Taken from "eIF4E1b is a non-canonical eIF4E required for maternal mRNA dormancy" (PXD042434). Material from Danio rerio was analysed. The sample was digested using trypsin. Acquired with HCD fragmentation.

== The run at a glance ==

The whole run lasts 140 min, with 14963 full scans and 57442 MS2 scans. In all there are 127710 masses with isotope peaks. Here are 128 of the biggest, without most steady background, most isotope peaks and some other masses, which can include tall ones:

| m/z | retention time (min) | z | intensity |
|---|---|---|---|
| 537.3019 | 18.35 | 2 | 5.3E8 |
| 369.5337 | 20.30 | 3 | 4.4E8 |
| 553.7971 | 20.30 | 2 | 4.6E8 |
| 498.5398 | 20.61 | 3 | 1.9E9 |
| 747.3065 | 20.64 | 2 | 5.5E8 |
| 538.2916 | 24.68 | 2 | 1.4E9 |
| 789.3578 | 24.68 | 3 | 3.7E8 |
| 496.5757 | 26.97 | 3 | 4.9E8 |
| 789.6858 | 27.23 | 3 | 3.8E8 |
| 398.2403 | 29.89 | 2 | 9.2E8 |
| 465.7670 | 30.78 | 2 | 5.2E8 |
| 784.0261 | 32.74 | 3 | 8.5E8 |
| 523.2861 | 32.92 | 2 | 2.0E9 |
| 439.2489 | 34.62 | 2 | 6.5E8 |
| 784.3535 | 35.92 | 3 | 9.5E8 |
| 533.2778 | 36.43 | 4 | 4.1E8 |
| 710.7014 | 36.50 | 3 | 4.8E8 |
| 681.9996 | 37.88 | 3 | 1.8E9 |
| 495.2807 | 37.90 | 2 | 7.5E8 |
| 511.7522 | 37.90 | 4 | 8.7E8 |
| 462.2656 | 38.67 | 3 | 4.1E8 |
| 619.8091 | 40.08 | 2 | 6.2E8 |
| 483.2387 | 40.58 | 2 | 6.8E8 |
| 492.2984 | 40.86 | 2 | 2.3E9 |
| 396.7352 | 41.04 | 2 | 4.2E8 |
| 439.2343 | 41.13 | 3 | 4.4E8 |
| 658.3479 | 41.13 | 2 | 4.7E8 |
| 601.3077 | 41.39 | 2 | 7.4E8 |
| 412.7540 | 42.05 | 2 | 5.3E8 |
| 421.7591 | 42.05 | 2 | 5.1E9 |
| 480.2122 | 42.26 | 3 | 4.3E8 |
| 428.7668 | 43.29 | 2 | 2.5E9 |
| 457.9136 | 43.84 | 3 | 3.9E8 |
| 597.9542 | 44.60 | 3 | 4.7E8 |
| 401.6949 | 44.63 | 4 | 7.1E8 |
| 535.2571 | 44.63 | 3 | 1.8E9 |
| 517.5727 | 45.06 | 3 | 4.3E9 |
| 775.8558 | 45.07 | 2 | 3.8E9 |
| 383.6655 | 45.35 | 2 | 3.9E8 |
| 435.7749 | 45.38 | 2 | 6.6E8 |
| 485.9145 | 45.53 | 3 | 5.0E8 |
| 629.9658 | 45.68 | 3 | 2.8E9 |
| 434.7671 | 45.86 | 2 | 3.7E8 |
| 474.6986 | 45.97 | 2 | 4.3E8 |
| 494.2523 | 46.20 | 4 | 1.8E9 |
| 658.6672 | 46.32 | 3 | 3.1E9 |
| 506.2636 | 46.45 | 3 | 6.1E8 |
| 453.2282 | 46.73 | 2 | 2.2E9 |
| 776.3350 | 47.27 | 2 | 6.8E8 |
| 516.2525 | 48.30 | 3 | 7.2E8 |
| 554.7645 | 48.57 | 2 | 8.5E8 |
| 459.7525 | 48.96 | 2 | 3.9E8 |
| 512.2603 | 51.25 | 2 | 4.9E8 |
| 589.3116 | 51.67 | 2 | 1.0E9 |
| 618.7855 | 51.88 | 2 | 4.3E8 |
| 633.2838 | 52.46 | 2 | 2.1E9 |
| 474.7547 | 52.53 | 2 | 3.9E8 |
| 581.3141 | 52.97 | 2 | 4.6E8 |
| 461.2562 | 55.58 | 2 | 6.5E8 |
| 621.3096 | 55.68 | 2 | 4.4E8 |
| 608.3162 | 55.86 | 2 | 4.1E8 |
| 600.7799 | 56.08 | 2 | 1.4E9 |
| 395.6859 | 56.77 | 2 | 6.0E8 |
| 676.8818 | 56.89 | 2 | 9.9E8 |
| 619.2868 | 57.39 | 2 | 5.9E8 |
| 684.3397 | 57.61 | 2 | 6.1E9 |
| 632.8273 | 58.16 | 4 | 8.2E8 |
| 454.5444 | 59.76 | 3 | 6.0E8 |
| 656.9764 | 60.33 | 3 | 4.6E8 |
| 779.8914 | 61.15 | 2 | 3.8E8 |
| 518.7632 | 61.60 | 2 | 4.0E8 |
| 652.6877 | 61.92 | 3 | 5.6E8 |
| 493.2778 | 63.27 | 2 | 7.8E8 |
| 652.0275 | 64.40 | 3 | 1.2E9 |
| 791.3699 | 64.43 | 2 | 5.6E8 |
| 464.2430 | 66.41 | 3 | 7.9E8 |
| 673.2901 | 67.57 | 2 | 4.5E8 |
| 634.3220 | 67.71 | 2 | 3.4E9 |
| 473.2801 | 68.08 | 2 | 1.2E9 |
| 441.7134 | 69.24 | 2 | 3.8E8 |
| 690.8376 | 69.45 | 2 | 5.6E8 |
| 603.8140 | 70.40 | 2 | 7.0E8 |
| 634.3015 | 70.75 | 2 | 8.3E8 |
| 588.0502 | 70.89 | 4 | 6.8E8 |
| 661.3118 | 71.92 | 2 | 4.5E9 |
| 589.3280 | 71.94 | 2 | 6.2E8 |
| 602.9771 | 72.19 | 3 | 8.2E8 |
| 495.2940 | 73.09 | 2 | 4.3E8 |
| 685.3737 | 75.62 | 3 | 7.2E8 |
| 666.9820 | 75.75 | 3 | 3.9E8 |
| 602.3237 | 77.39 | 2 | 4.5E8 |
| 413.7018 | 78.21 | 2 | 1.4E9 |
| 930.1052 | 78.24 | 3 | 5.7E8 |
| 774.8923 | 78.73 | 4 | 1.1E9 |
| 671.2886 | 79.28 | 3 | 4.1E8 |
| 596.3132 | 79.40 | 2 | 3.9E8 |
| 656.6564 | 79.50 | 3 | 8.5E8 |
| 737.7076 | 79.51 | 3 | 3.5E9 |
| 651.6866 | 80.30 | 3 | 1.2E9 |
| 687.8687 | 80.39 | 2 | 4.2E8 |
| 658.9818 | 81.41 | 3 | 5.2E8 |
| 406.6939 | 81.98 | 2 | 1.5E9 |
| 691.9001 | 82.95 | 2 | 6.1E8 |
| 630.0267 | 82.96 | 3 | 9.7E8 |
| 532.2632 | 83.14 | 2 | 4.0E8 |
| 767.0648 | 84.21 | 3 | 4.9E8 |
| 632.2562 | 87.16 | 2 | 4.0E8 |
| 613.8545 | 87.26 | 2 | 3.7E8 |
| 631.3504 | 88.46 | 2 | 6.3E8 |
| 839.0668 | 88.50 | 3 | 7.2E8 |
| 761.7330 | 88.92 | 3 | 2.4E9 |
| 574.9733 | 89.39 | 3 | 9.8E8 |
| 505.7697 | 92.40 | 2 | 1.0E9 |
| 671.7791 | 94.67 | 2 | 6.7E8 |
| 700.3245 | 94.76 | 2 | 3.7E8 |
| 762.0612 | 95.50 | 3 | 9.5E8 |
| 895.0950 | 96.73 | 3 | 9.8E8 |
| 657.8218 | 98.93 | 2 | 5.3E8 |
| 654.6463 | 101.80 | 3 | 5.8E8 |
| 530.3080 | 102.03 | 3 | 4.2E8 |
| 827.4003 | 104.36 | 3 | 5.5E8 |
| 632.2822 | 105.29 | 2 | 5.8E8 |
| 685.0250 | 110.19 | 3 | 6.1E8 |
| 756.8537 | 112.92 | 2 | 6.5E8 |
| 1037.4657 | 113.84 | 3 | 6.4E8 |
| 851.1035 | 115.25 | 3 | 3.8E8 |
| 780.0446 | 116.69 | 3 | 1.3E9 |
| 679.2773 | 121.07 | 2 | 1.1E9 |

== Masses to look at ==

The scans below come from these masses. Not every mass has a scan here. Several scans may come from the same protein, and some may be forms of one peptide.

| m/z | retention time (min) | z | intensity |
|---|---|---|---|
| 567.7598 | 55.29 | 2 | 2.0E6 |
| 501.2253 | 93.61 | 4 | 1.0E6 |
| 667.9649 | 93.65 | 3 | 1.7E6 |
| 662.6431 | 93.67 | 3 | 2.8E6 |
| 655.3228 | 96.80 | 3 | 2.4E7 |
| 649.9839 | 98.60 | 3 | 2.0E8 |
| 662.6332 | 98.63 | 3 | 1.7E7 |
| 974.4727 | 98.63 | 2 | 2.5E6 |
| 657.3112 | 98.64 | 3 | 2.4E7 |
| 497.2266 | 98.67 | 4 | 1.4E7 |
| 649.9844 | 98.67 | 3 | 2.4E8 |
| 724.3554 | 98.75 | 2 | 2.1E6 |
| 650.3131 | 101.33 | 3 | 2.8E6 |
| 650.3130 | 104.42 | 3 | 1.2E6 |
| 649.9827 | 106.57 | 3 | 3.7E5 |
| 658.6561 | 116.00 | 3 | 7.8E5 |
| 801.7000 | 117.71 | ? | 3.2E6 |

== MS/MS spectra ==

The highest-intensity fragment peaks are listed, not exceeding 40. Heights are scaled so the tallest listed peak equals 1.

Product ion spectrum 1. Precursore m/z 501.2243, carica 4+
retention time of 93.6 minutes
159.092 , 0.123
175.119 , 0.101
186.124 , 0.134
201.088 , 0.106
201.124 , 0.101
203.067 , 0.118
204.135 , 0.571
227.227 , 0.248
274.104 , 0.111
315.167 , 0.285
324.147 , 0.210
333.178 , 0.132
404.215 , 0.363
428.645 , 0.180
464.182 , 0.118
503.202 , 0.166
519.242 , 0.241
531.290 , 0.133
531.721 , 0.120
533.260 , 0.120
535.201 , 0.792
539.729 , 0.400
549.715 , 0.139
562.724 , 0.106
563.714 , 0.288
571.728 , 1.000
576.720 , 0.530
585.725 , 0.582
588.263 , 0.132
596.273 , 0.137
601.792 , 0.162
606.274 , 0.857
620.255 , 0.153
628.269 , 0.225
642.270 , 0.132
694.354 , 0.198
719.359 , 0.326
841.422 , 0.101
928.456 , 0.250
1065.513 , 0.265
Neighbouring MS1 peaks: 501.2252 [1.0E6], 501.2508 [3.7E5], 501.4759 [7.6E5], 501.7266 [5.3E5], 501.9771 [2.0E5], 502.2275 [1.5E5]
Peak assignments: 204.135 = y_2 +GK, 333.178 = y_3 +E, 404.215 = y_4 +A, 519.242 = y_5 +D, 606.274 = y_6 +S, 719.359 = y_7 +L, 186.124 = y_2-H2O, 315.167 = y_3-H2O, 588.263 = y_6-H2O, 274.104 = int SDA
Proposed peptide: M[+15.9949]QAELDNVNTLLSDAEGK plus a calcium ion in place of two protons (+37.947 Da), site not determined - low
From: Myosin-9 isoform X1 (myh9b, A0AC58J082), if the peptide is right

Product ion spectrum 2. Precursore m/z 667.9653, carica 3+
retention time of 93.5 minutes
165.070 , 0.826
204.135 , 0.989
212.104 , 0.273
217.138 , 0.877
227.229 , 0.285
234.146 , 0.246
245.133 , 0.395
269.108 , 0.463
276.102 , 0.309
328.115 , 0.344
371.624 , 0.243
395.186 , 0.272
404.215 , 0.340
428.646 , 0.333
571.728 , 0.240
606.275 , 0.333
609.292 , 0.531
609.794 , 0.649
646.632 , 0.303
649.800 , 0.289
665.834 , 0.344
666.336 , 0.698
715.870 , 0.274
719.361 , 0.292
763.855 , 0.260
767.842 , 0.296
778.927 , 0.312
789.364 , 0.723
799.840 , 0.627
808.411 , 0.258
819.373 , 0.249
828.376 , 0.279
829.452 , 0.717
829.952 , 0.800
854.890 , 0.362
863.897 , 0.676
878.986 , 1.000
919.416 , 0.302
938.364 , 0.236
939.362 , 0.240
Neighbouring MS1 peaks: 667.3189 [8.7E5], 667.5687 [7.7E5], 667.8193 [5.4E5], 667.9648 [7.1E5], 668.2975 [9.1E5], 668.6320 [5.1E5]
Peak assignments: 204.135 = y_2 +GK, 404.215 = y_4 +AE, 606.275 = y_6 +SD, 719.361 = y_7 +L, 763.855 = y_14^2, 828.376 = y_15^2 +E, 863.897 = y_16^2 +A, 276.102 = b_2 +M[+15.9949]Q, 819.373 = y_15-H2O^2, 854.890 = y_16-H2O^2, 919.416 = y_17-NH3^2, 212.104 = b_2-CH4SO, 646.632 = parent-CH4SO^3
Proposed peptide: M[+15.9949]QAELDNVNTLLSDAEGK with a calcium ion in place of two protons (+37.947 Da); the site is not settled - low
From: Myosin-9 isoform X1 (myh9b, A0AC58J082), if the peptide is right

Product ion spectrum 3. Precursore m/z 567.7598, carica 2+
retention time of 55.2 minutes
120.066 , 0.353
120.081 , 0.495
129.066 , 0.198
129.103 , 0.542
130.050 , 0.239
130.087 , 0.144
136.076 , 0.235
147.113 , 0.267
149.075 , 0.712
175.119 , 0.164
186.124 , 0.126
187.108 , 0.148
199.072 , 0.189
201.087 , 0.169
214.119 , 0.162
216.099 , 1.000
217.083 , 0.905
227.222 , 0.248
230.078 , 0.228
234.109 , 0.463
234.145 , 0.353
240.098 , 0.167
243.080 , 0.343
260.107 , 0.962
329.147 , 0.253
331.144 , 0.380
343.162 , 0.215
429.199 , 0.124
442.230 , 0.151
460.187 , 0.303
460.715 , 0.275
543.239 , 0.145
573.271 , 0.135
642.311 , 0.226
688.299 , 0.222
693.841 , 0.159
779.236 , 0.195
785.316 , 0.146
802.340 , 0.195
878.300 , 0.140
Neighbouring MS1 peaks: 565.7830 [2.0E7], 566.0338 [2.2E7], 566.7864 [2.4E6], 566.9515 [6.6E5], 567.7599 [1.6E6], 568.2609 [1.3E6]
Peak assignments: 120.066 = y_1 +T, 234.109 = y_2 +N, 260.107 = b_2 +MQ, 331.144 = b_3 +A, 460.187 = b_4 +E, 573.271 = b_5 +L, 688.299 = b_6 +D, 802.340 = b_7 +N, 216.099 = y_2-H2O, 217.083 = y_2-NH3, 243.080 = b_2-NH3, 785.316 = b_7-NH3, 186.124 = int NV-CO, 201.087 = int AE, 214.119 = int NV, 230.078 = int DN, 329.147 = int QAE, 343.162 = int LDN, 429.199 = int AELD, 442.230 = int QAEL
Proposed peptide: MQAELDNVNT - high
From: Myosin-9 isoform X1 (myh9b, A0AC58J082)

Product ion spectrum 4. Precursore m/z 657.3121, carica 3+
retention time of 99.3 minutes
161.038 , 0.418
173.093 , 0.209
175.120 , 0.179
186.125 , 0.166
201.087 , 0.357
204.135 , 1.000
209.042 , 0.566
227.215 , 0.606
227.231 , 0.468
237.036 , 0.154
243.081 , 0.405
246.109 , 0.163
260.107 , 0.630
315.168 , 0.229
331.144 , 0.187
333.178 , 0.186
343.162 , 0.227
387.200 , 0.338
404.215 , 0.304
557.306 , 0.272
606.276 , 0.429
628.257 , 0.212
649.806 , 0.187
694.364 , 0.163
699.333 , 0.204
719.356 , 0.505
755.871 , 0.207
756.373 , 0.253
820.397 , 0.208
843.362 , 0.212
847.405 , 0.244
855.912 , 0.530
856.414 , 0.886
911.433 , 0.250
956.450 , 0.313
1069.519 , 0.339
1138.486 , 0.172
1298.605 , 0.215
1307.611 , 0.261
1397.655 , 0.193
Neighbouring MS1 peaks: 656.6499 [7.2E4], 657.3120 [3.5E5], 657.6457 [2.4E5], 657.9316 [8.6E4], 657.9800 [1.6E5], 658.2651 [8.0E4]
Peak assignments: no assignments
Proposed peptide: unidentified

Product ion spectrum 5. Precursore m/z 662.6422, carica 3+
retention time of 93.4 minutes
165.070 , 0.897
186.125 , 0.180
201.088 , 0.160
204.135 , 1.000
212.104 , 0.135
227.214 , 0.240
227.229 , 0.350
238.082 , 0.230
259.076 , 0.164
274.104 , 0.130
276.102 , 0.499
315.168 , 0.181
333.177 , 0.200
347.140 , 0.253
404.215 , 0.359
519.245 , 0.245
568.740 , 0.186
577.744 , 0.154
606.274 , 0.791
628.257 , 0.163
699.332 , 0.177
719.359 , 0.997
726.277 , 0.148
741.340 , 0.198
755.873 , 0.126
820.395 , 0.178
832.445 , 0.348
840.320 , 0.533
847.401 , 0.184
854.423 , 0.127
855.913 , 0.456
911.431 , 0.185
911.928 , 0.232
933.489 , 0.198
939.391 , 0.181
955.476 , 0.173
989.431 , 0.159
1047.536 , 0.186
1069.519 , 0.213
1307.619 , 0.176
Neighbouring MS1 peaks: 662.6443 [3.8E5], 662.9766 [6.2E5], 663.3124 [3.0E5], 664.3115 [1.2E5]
Peak assignments: 204.135 = y_2 +GK, 333.177 = y_3 +E, 404.215 = y_4 +A, 519.245 = y_5 +D, 606.274 = y_6 +S, 719.359 = y_7 +L, 832.445 = y_8 +L, 933.489 = y_9 +T, 1047.536 = y_10 +N, 699.332 = y_13^2 +D[+21.9819]NV, 755.873 = y_14^2 +L, 820.395 = y_15^2 +E, 855.913 = y_16^2 +A, 276.102 = b_2 +M[+15.9949]Q, 347.140 = b_3 +A, 726.277 = b_6 +ELD[+21.9819], 840.320 = b_7 +N, 939.391 = b_8 +V, 186.125 = y_2-H2O, 315.168 = y_3-H2O, 847.401 = y_16-NH3^2, 911.431 = y_17-NH3^2, 212.104 = b_2-CH4SO, 259.076 = b_2-NH3, 989.431 = b_9-CH4SO, 201.088 = int AE, 274.104 = int SDA, 911.928 = y_17-NH3^2 M+1
Proposed peptide: M[+15.9949]QAELDNVNTLLSDAEGK + a sodium ion in place of a proton (+21.982 Da) (site open) - fairly high
From: Myosin-9 isoform X1 (myh9b, A0AC58J082)

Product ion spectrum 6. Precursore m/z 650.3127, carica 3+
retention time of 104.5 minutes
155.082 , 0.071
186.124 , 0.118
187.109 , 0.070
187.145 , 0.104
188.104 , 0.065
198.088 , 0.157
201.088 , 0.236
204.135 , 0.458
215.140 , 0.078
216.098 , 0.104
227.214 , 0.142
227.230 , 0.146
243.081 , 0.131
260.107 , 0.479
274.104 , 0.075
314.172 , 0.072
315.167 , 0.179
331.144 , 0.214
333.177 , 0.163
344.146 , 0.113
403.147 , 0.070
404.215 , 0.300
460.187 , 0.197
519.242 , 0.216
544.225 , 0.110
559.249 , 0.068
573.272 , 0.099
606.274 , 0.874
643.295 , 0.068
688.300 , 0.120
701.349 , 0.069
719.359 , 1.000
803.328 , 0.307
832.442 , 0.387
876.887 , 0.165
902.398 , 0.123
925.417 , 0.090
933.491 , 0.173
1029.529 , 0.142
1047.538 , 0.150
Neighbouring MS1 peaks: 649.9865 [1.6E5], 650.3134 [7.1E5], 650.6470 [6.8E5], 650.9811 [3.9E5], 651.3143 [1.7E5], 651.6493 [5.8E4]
Compared with scan 3, this peptide measures about 814.41 Da heavier. The peaks in common include that scan's b_2, b_3, b_4, b_5 and b_6.
Peak assignments: 204.135 = y_2 +GK, 333.177 = y_3 +E, 404.215 = y_4 +A, 519.242 = y_5 +D, 606.274 = y_6 +S, 719.359 = y_7 +L, 832.442 = y_8 +L, 933.491 = y_9 +T, 1047.538 = y_10 +N, 260.107 = b_2 +MQ, 331.144 = b_3 +A, 460.187 = b_4 +E, 573.272 = b_5 +L, 688.300 = b_6 +D, 803.328 = b_7 +N[+0.9840], 902.398 = b_8 +V, 186.124 = y_2-H2O, 187.109 = y_2-NH3, 315.167 = y_3-H2O, 701.349 = y_7-H2O, 1029.529 = y_10-H2O, 243.081 = b_2-NH3, 187.145 = int TL-CO, 188.104 = int NT-CO, 198.088 = int NT-H2O, 201.088 = int AE, 215.140 = int TL, 216.098 = int NT, 274.104 = int SDA, 314.172 = int AEL, 344.146 = int LDN[+0.9840], 403.147 = int SDAE
Proposed peptide: MQAELDN[+0.9840]VNTLLSDAEGK - high
From: Myosin-9 isoform X1 (myh9b, A0AC58J082)

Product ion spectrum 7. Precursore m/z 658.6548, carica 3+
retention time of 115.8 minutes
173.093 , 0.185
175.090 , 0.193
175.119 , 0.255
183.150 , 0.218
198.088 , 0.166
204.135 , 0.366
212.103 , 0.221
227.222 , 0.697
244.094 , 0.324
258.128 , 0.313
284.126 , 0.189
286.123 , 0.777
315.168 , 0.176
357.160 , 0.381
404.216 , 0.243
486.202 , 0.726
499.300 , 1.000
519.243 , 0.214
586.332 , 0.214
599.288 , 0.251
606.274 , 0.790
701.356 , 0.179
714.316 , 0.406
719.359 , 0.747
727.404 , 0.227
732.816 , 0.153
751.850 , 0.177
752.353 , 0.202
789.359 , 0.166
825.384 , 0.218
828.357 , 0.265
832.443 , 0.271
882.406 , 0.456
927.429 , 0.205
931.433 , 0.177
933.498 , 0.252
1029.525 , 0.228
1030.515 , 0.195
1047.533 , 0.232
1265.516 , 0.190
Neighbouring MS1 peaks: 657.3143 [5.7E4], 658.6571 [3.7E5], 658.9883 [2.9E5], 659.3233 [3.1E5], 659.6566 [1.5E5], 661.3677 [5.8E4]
Against scan 6, the neutral mass is about 25.03 Da heavier. Recurring here: scan 6's y_2, y_4, y_5, y_6, y_7, y_8, y_9 and y_10. Shifted by that mass: scan 6's b_7 to 828.357, b_8 to 927.429.
Peak assignments: 204.135 = y_2 +GK, 404.216 = y_4 +AE, 519.243 = y_5 +D, 606.274 = y_6 +S, 719.359 = y_7 +L, 832.443 = y_8 +L, 933.498 = y_9 +T, 1047.533 = y_10 +N, 286.123 = b_2 +[+26.0157]-MQ, 357.160 = b_3 +A, 486.202 = b_4 +E, 599.288 = b_5 +L, 714.316 = b_6 +D, 828.357 = b_7 +N, 927.429 = b_8 +V, 315.168 = y_3-H2O, 701.356 = y_7-H2O, 1029.525 = y_10-H2O, 1030.515 = y_10-NH3, 258.128 = a_2
Proposed peptide: [+26.0157]-MQAELDNVNTLLSDAEGK - fairly high
From: Myosin-9 isoform X1 (myh9b, A0AC58J082)

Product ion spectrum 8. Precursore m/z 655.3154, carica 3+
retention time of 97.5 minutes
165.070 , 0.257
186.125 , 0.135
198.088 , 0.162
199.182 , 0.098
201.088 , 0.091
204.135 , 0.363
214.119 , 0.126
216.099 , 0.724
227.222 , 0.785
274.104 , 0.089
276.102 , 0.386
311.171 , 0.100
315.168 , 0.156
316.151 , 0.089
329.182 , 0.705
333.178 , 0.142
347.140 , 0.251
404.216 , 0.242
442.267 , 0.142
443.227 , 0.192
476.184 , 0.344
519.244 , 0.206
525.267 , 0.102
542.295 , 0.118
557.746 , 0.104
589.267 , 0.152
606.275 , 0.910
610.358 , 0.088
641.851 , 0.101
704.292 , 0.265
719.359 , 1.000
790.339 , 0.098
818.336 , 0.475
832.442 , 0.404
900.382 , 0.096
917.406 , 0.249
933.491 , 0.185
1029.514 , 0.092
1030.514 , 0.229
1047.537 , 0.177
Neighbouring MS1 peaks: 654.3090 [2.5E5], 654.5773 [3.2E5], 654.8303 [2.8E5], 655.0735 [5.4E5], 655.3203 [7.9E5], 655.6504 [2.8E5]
Relative to scan 5, the neutral mass is about 21.98 Da lighter. The peaks in common include that scan's y_3, y_4, y_5, y_6, y_7, y_8, y_9 and y_10. Moved by the same mass: scan 5's b_6 to 704.292, b_7 to 818.336, b_8 to 917.406.
Peak assignments: 204.135 = y_2 +GK, 333.178 = y_3 +E, 404.216 = y_4 +A, 519.244 = y_5 +D, 606.275 = y_6 +S, 719.359 = y_7 +L, 832.442 = y_8 +L, 933.491 = y_9 +T, 1047.537 = y_10 +N, 276.102 = b_2 +M[+15.9949]Q, 347.140 = b_3 +A, 476.184 = b_4 +E, 589.267 = b_5 +L, 704.292 = b_6 +D, 818.336 = b_7 +N, 917.406 = b_8 +V, 186.125 = y_2-H2O, 315.168 = y_3-H2O, 316.151 = y_3-NH3, 1030.514 = y_10-NH3, 525.267 = b_5-CH4SO, 900.382 = b_8-NH3, 790.339 = a_7, 198.088 = int NT-H2O, 201.088 = int AE, 214.119 = int NV, 216.099 = int NT, 274.104 = int SDA, 311.171 = int NTL-H2O, 329.182 = int NTL, 442.267 = int NTLL
Proposed peptide: M[+15.9949]QAELDNVNTLLSDAEGK - high
From: Myosin-9 isoform X1 (myh9b, A0AC58J082)

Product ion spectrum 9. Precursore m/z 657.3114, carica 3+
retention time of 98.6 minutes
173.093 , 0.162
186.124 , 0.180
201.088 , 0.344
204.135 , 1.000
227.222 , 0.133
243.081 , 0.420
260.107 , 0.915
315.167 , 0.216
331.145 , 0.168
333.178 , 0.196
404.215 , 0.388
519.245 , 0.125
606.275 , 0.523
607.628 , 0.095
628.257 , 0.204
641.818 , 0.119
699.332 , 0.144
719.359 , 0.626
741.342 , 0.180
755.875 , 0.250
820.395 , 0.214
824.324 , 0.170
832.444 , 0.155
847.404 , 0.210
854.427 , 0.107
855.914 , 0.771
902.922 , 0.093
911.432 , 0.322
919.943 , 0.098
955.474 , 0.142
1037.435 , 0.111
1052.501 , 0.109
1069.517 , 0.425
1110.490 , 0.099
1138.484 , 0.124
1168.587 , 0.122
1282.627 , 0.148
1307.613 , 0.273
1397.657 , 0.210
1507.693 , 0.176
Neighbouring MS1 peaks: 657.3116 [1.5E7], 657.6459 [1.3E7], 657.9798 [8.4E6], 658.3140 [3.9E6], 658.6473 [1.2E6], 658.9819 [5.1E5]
Peak assignments: no assignments
Proposed peptide: unknown

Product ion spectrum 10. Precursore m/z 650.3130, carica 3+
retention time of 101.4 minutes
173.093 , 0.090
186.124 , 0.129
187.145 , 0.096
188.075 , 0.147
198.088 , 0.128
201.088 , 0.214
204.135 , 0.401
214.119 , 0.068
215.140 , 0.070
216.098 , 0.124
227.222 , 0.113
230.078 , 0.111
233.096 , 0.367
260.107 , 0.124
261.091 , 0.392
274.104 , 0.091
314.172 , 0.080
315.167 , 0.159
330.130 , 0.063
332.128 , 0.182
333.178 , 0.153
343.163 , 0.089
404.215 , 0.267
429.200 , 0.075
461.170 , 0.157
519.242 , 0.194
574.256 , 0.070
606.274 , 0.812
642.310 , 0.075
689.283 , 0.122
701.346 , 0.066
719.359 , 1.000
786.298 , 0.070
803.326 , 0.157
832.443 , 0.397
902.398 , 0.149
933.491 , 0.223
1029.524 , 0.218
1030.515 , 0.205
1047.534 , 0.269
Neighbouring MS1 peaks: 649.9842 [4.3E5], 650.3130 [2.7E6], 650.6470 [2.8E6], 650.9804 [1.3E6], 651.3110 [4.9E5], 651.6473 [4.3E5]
Same precursor as scan 6, but 3 min earlier. A modification may sit on another residue here, which would move the fragments between the two sites. The peaks in common include scan 6's y_3, y_4, y_5, y_6, y_7, y_8, y_9 and y_10.
Peak assignments: 204.135 = y_2 +GK, 333.178 = y_3 +E, 404.215 = y_4 +A, 519.242 = y_5 +D, 606.274 = y_6 +S, 719.359 = y_7 +L, 832.443 = y_8 +L, 933.491 = y_9 +T, 1047.534 = y_10 +N, 261.091 = b_2 +MQ[+0.9840], 332.128 = b_3 +A, 461.170 = b_4 +E, 574.256 = b_5 +L, 689.283 = b_6 +D, 803.326 = b_7 +N, 902.398 = b_8 +V, 186.124 = y_2-H2O, 315.167 = y_3-H2O, 701.346 = y_7-H2O, 1029.524 = y_10-H2O, 1030.515 = y_10-NH3, 786.298 = b_7-NH3, 233.096 = a_2, 173.093 = int Q[+0.9840]A-CO, 187.145 = int TL-CO, 198.088 = int NT-H2O, 201.088 = int Q[+0.9840]A, 214.119 = int NV, 215.140 = int TL, 216.098 = int NT, 230.078 = int DN, 274.104 = int SDA, 314.172 = int AEL, 330.130 = int Q[+0.9840]AE, 343.163 = int LDN, 429.200 = int AELD
Proposed peptide: MQ[+0.9840]AELDNVNTLLSDAEGK - fairly high
From: Myosin-9 isoform X1 (myh9b, A0AC58J082)

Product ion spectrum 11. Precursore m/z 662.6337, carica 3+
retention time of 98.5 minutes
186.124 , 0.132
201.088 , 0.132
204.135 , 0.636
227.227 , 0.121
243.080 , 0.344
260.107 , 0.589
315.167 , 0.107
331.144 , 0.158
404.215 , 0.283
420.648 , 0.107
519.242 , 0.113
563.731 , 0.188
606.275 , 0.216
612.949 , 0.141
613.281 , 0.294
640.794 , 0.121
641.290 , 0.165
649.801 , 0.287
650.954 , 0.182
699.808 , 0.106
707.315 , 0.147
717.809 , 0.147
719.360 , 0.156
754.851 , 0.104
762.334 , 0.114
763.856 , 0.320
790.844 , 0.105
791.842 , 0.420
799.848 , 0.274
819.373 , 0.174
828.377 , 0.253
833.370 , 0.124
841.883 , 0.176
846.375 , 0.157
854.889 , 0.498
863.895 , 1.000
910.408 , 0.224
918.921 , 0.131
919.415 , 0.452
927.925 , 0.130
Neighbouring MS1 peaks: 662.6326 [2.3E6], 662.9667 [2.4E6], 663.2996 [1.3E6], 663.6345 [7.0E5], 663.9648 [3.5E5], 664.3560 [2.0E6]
Against scan 7, the neutral mass is about 11.94 Da heavier. Recurring here: that scan's y_2, y_4, y_5, y_6 and y_7.
Peak assignments: 204.135 = y_2 +GK, 404.215 = y_4 +AE, 519.242 = y_5 +D, 606.275 = y_6 +S, 719.360 = y_7 +L, 707.315 = y_13^2, 763.856 = y_14^2 +L, 828.377 = y_15^2 +E, 863.895 = y_16^2 +A, 927.925 = y_17^2 +Q, 260.107 = b_2 +MQ, 331.144 = b_3 +A, 186.124 = y_2-H2O, 315.167 = y_3-H2O, 754.851 = y_14-H2O^2, 819.373 = y_15-H2O^2, 854.889 = y_16-H2O^2, 918.921 = y_17-H2O^2, 919.415 = y_17-NH3^2, 243.080 = b_2-NH3, 201.088 = int AE
Proposed peptide: MQAELDNVNTLLSDAEGK with a calcium ion in place of two protons (+37.947 Da) (unlocalised) - fairly high
From: Myosin-9 isoform X1 (myh9b, A0AC58J082)

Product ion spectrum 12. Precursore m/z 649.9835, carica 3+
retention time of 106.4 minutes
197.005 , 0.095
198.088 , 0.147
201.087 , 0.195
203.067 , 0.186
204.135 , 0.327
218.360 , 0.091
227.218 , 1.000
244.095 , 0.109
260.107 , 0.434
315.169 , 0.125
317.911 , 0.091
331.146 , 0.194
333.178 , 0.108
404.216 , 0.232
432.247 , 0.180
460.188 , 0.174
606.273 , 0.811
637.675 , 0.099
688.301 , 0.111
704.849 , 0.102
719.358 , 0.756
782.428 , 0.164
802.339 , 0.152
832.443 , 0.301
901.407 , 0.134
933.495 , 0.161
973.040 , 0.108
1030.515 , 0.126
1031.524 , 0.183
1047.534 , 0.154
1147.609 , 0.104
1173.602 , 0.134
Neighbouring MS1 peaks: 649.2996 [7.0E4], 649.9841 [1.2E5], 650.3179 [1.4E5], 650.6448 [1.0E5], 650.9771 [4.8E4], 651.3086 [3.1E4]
Relative to scan 6, the neutral mass is about 0.99 Da lighter. Recurring here: scan 6's y_2, y_3, y_4, y_6, y_7, y_8, y_9 and y_10. Moved by the same mass: scan 6's b_7 to 802.339, b_8 to 901.407.
Peak assignments: 204.135 = y_2 +GK, 333.178 = y_3 +E, 404.216 = y_4 +A, 606.273 = y_6 +SD, 719.358 = y_7 +L, 832.443 = y_8 +L, 933.495 = y_9 +T, 1047.534 = y_10 +N, 260.107 = b_2 +MQ, 331.146 = b_3 +A, 460.188 = b_4 +E, 688.301 = b_6 +LD, 802.339 = b_7 +N, 901.407 = b_8 +V, 315.169 = y_3-H2O, 1030.515 = y_10-NH3, 201.087 = int AE, 203.067 = int SD
Proposed peptide: MQAELDNVNTLLSDAEGK - high
From: Myosin-9 isoform X1 (myh9b, A0AC58J082)

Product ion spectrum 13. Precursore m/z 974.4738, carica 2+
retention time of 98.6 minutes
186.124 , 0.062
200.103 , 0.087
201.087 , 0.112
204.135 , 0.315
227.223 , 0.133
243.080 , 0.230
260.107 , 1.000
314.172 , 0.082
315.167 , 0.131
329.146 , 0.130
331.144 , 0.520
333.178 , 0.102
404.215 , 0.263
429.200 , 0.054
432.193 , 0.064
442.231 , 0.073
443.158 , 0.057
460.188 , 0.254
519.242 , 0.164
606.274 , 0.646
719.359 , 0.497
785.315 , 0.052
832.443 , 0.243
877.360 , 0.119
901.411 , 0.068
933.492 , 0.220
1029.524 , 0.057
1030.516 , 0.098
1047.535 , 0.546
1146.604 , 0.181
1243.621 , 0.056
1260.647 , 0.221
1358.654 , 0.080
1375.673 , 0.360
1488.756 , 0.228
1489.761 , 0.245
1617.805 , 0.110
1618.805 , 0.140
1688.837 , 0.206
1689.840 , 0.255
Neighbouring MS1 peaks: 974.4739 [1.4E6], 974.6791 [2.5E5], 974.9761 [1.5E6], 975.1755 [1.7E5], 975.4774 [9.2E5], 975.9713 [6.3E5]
The same neutral mass as scan 12, in a different charge state, but 8 min earlier. Recurring here: scan 12's y_2, y_3, y_4, y_6, y_7, y_8, y_9 and y_10.
Peak assignments: 204.135 = y_2 +GK, 333.178 = y_3 +E, 404.215 = y_4 +A, 519.242 = y_5 +D, 606.274 = y_6 +S, 719.359 = y_7 +L, 832.443 = y_8 +L, 933.492 = y_9 +T, 1047.535 = y_10 +N, 1146.604 = y_11 +V, 1260.647 = y_12 +N, 1375.673 = y_13 +D, 1488.756 = y_14 +L, 1617.805 = y_15 +E, 1688.837 = y_16 +A, 260.107 = b_2 +MQ, 331.144 = b_3 +A, 460.188 = b_4 +E, 901.411 = b_8, 186.124 = y_2-H2O, 315.167 = y_3-H2O, 1029.524 = y_10-H2O, 1030.516 = y_10-NH3, 1243.621 = y_12-NH3, 1358.654 = y_13-NH3, 243.080 = b_2-NH3, 443.158 = b_4-NH3, 785.315 = b_7-NH3, 432.193 = a_4, 200.103 = int QA, 201.087 = int AE, 314.172 = int AEL, 329.146 = int QAE, 429.200 = int AELD, 442.231 = int QAEL, 1489.761 = y_14 M+1, 1618.805 = y_15 M+1, 1689.840 = y_16 M+1
Proposed peptide: MQAELDNVNTLLSDAEGK - high
From: Myosin-9 isoform X1 (myh9b, A0AC58J082)

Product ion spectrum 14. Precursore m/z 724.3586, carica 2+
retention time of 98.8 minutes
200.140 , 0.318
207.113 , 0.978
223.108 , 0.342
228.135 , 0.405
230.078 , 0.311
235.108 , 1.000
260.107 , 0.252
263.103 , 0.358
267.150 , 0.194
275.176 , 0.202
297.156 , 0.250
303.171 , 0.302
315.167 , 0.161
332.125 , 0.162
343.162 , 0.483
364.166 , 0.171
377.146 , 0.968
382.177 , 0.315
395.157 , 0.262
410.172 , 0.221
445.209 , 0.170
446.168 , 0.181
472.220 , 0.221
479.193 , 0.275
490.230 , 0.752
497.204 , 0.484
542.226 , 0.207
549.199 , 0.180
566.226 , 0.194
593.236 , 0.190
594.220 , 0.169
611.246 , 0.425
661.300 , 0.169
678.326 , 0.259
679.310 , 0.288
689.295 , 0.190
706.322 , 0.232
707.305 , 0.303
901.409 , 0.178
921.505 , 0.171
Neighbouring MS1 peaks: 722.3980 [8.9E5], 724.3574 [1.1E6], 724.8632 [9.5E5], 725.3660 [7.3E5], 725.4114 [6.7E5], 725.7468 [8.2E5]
Peak assignments: 260.107 = b_2 +MQ, 901.409 = b_8
Proposed peptide: MQAELDNVNTLLS - low
From: Myosin-9 isoform X1 (myh9b, A0AC58J082), if the peptide is right

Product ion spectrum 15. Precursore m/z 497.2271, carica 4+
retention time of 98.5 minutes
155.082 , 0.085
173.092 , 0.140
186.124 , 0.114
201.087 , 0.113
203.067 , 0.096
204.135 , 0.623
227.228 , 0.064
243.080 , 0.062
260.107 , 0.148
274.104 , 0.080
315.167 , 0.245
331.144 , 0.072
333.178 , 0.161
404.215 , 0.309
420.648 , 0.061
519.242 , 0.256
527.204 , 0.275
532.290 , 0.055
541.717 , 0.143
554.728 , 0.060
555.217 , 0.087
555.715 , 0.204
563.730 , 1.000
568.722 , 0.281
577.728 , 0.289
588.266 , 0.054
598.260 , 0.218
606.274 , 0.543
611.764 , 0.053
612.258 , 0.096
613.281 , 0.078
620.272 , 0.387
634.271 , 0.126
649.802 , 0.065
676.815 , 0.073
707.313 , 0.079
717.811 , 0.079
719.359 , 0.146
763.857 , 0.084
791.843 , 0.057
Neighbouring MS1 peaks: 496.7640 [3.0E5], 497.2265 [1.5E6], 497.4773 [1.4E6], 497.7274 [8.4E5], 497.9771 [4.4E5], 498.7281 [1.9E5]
The same neutral mass as scan 11, at another charge and at about the same time. The peaks in common include scan 11's b_3, y_2, y_4, y_5, y_6, y_7, y_13^2 and y_14^2.
Peak assignments: 204.135 = y_2 +GK, 333.178 = y_3 +E, 404.215 = y_4 +A, 519.242 = y_5 +D, 606.274 = y_6 +S, 719.359 = y_7 +L, 707.313 = y_13^2, 763.857 = y_14^2 +L, 260.107 = b_2 +MQ, 331.144 = b_3 +A, 186.124 = y_2-H2O, 315.167 = y_3-H2O, 588.266 = y_6-H2O, 243.080 = b_2-NH3, 274.104 = int SDA
Proposed peptide: MQAELDNVNTLLSDAEGK + a calcium ion in place of two protons (+37.947 Da) (site open) - fairly high
From: Myosin-9 isoform X1 (myh9b, A0AC58J082)

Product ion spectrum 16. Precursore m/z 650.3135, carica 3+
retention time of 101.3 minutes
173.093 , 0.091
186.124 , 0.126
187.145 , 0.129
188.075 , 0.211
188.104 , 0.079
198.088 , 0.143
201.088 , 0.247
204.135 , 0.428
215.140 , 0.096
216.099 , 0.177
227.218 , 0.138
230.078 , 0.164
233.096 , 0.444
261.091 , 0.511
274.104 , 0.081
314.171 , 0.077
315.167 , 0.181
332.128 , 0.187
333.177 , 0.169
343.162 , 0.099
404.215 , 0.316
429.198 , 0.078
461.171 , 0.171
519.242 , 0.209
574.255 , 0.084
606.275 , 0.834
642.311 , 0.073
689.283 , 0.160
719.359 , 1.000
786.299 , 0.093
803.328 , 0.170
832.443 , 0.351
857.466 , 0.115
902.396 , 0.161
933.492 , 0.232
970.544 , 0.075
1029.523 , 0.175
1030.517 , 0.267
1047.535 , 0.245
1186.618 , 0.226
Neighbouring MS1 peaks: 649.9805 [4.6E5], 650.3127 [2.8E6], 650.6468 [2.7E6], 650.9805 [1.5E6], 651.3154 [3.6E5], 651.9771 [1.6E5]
The same precursor as scan 10 and at about the same time. Shared peaks include scan 10's y_3, y_4, y_5, y_6, y_7, y_8, y_9 and y_10.
Peak assignments: 204.135 = y_2 +GK, 333.177 = y_3 +E, 404.215 = y_4 +A, 519.242 = y_5 +D, 606.275 = y_6 +S, 719.359 = y_7 +L, 832.443 = y_8 +L, 933.492 = y_9 +T, 1047.535 = y_10 +N, 261.091 = b_2 +MQ[+0.9840], 332.128 = b_3 +A, 461.171 = b_4 +E, 574.255 = b_5 +L, 689.283 = b_6 +D, 803.328 = b_7 +N, 902.396 = b_8 +V, 186.124 = y_2-H2O, 315.167 = y_3-H2O, 1029.523 = y_10-H2O, 1030.517 = y_10-NH3, 786.299 = b_7-NH3, 233.096 = a_2, 173.093 = int Q[+0.9840]A-CO, 187.145 = int TL-CO, 188.104 = int NT-CO, 198.088 = int NT-H2O, 201.088 = int Q[+0.9840]A, 215.140 = int TL, 216.099 = int NT, 230.078 = int DN, 274.104 = int SDA, 314.171 = int AEL, 343.162 = int LDN, 429.198 = int AELD
Proposed peptide: MQ[+0.9840]AELDNVNTLLSDAEGK - fairly high
From: Myosin-9 isoform X1 (myh9b, A0AC58J082)

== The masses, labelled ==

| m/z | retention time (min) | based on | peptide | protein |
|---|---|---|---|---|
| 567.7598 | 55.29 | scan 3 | MQAELDNVNT | myh9b |
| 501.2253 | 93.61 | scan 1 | M[+15.9949]QAELDNVNTLLSDAEGK with a calcium ion in place of two protons (+37.947 Da) (unlocalised) (only a guess) | myh9b, if the peptide is right |
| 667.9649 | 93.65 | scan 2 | M[+15.9949]QAELDNVNTLLSDAEGK with a calcium ion in place of two protons (+37.947 Da); the site is not settled (only a guess) | myh9b, if the peptide is right |
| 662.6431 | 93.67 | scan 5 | M[+15.9949]QAELDNVNTLLSDAEGK with a sodium ion in place of a proton (+21.982 Da); the site is not settled | myh9b |
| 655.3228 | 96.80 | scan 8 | M[+15.9949]QAELDNVNTLLSDAEGK | myh9b |
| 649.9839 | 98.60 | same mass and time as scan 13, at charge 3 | MQAELDNVNTLLSDAEGK | myh9b |
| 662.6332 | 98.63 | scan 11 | MQAELDNVNTLLSDAEGK with a calcium ion in place of two protons (+37.947 Da) (unlocalised) | myh9b |
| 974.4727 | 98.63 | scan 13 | MQAELDNVNTLLSDAEGK | myh9b |
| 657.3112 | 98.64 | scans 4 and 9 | unknown | - |
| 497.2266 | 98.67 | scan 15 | MQAELDNVNTLLSDAEGK with a calcium ion in place of two protons (+37.947 Da) (unlocalised) | myh9b |
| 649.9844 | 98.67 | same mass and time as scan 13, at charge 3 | MQAELDNVNTLLSDAEGK | myh9b |
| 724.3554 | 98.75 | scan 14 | MQAELDNVNTLLS (uncertain) | myh9b, if the peptide is right |
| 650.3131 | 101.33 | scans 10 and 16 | MQ[+0.9840]AELDNVNTLLSDAEGK | myh9b |
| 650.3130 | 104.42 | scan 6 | MQAELDN[+0.9840]VNTLLSDAEGK | myh9b |
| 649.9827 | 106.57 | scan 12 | MQAELDNVNTLLSDAEGK | myh9b |
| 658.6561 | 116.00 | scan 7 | [+26.0157]-MQAELDNVNTLLSDAEGK | myh9b |
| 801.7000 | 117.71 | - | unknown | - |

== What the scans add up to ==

- Scans 3, 5, 6, 7, 8, 10, 11, 12, 13, 15 and 16: 2 peptides of Myosin-9 isoform X1 (myh9b, A0AC58J082). These scans cover residues 1281-1298 of its 1960 residues. Scans 1, 2 and 14 may belong here too.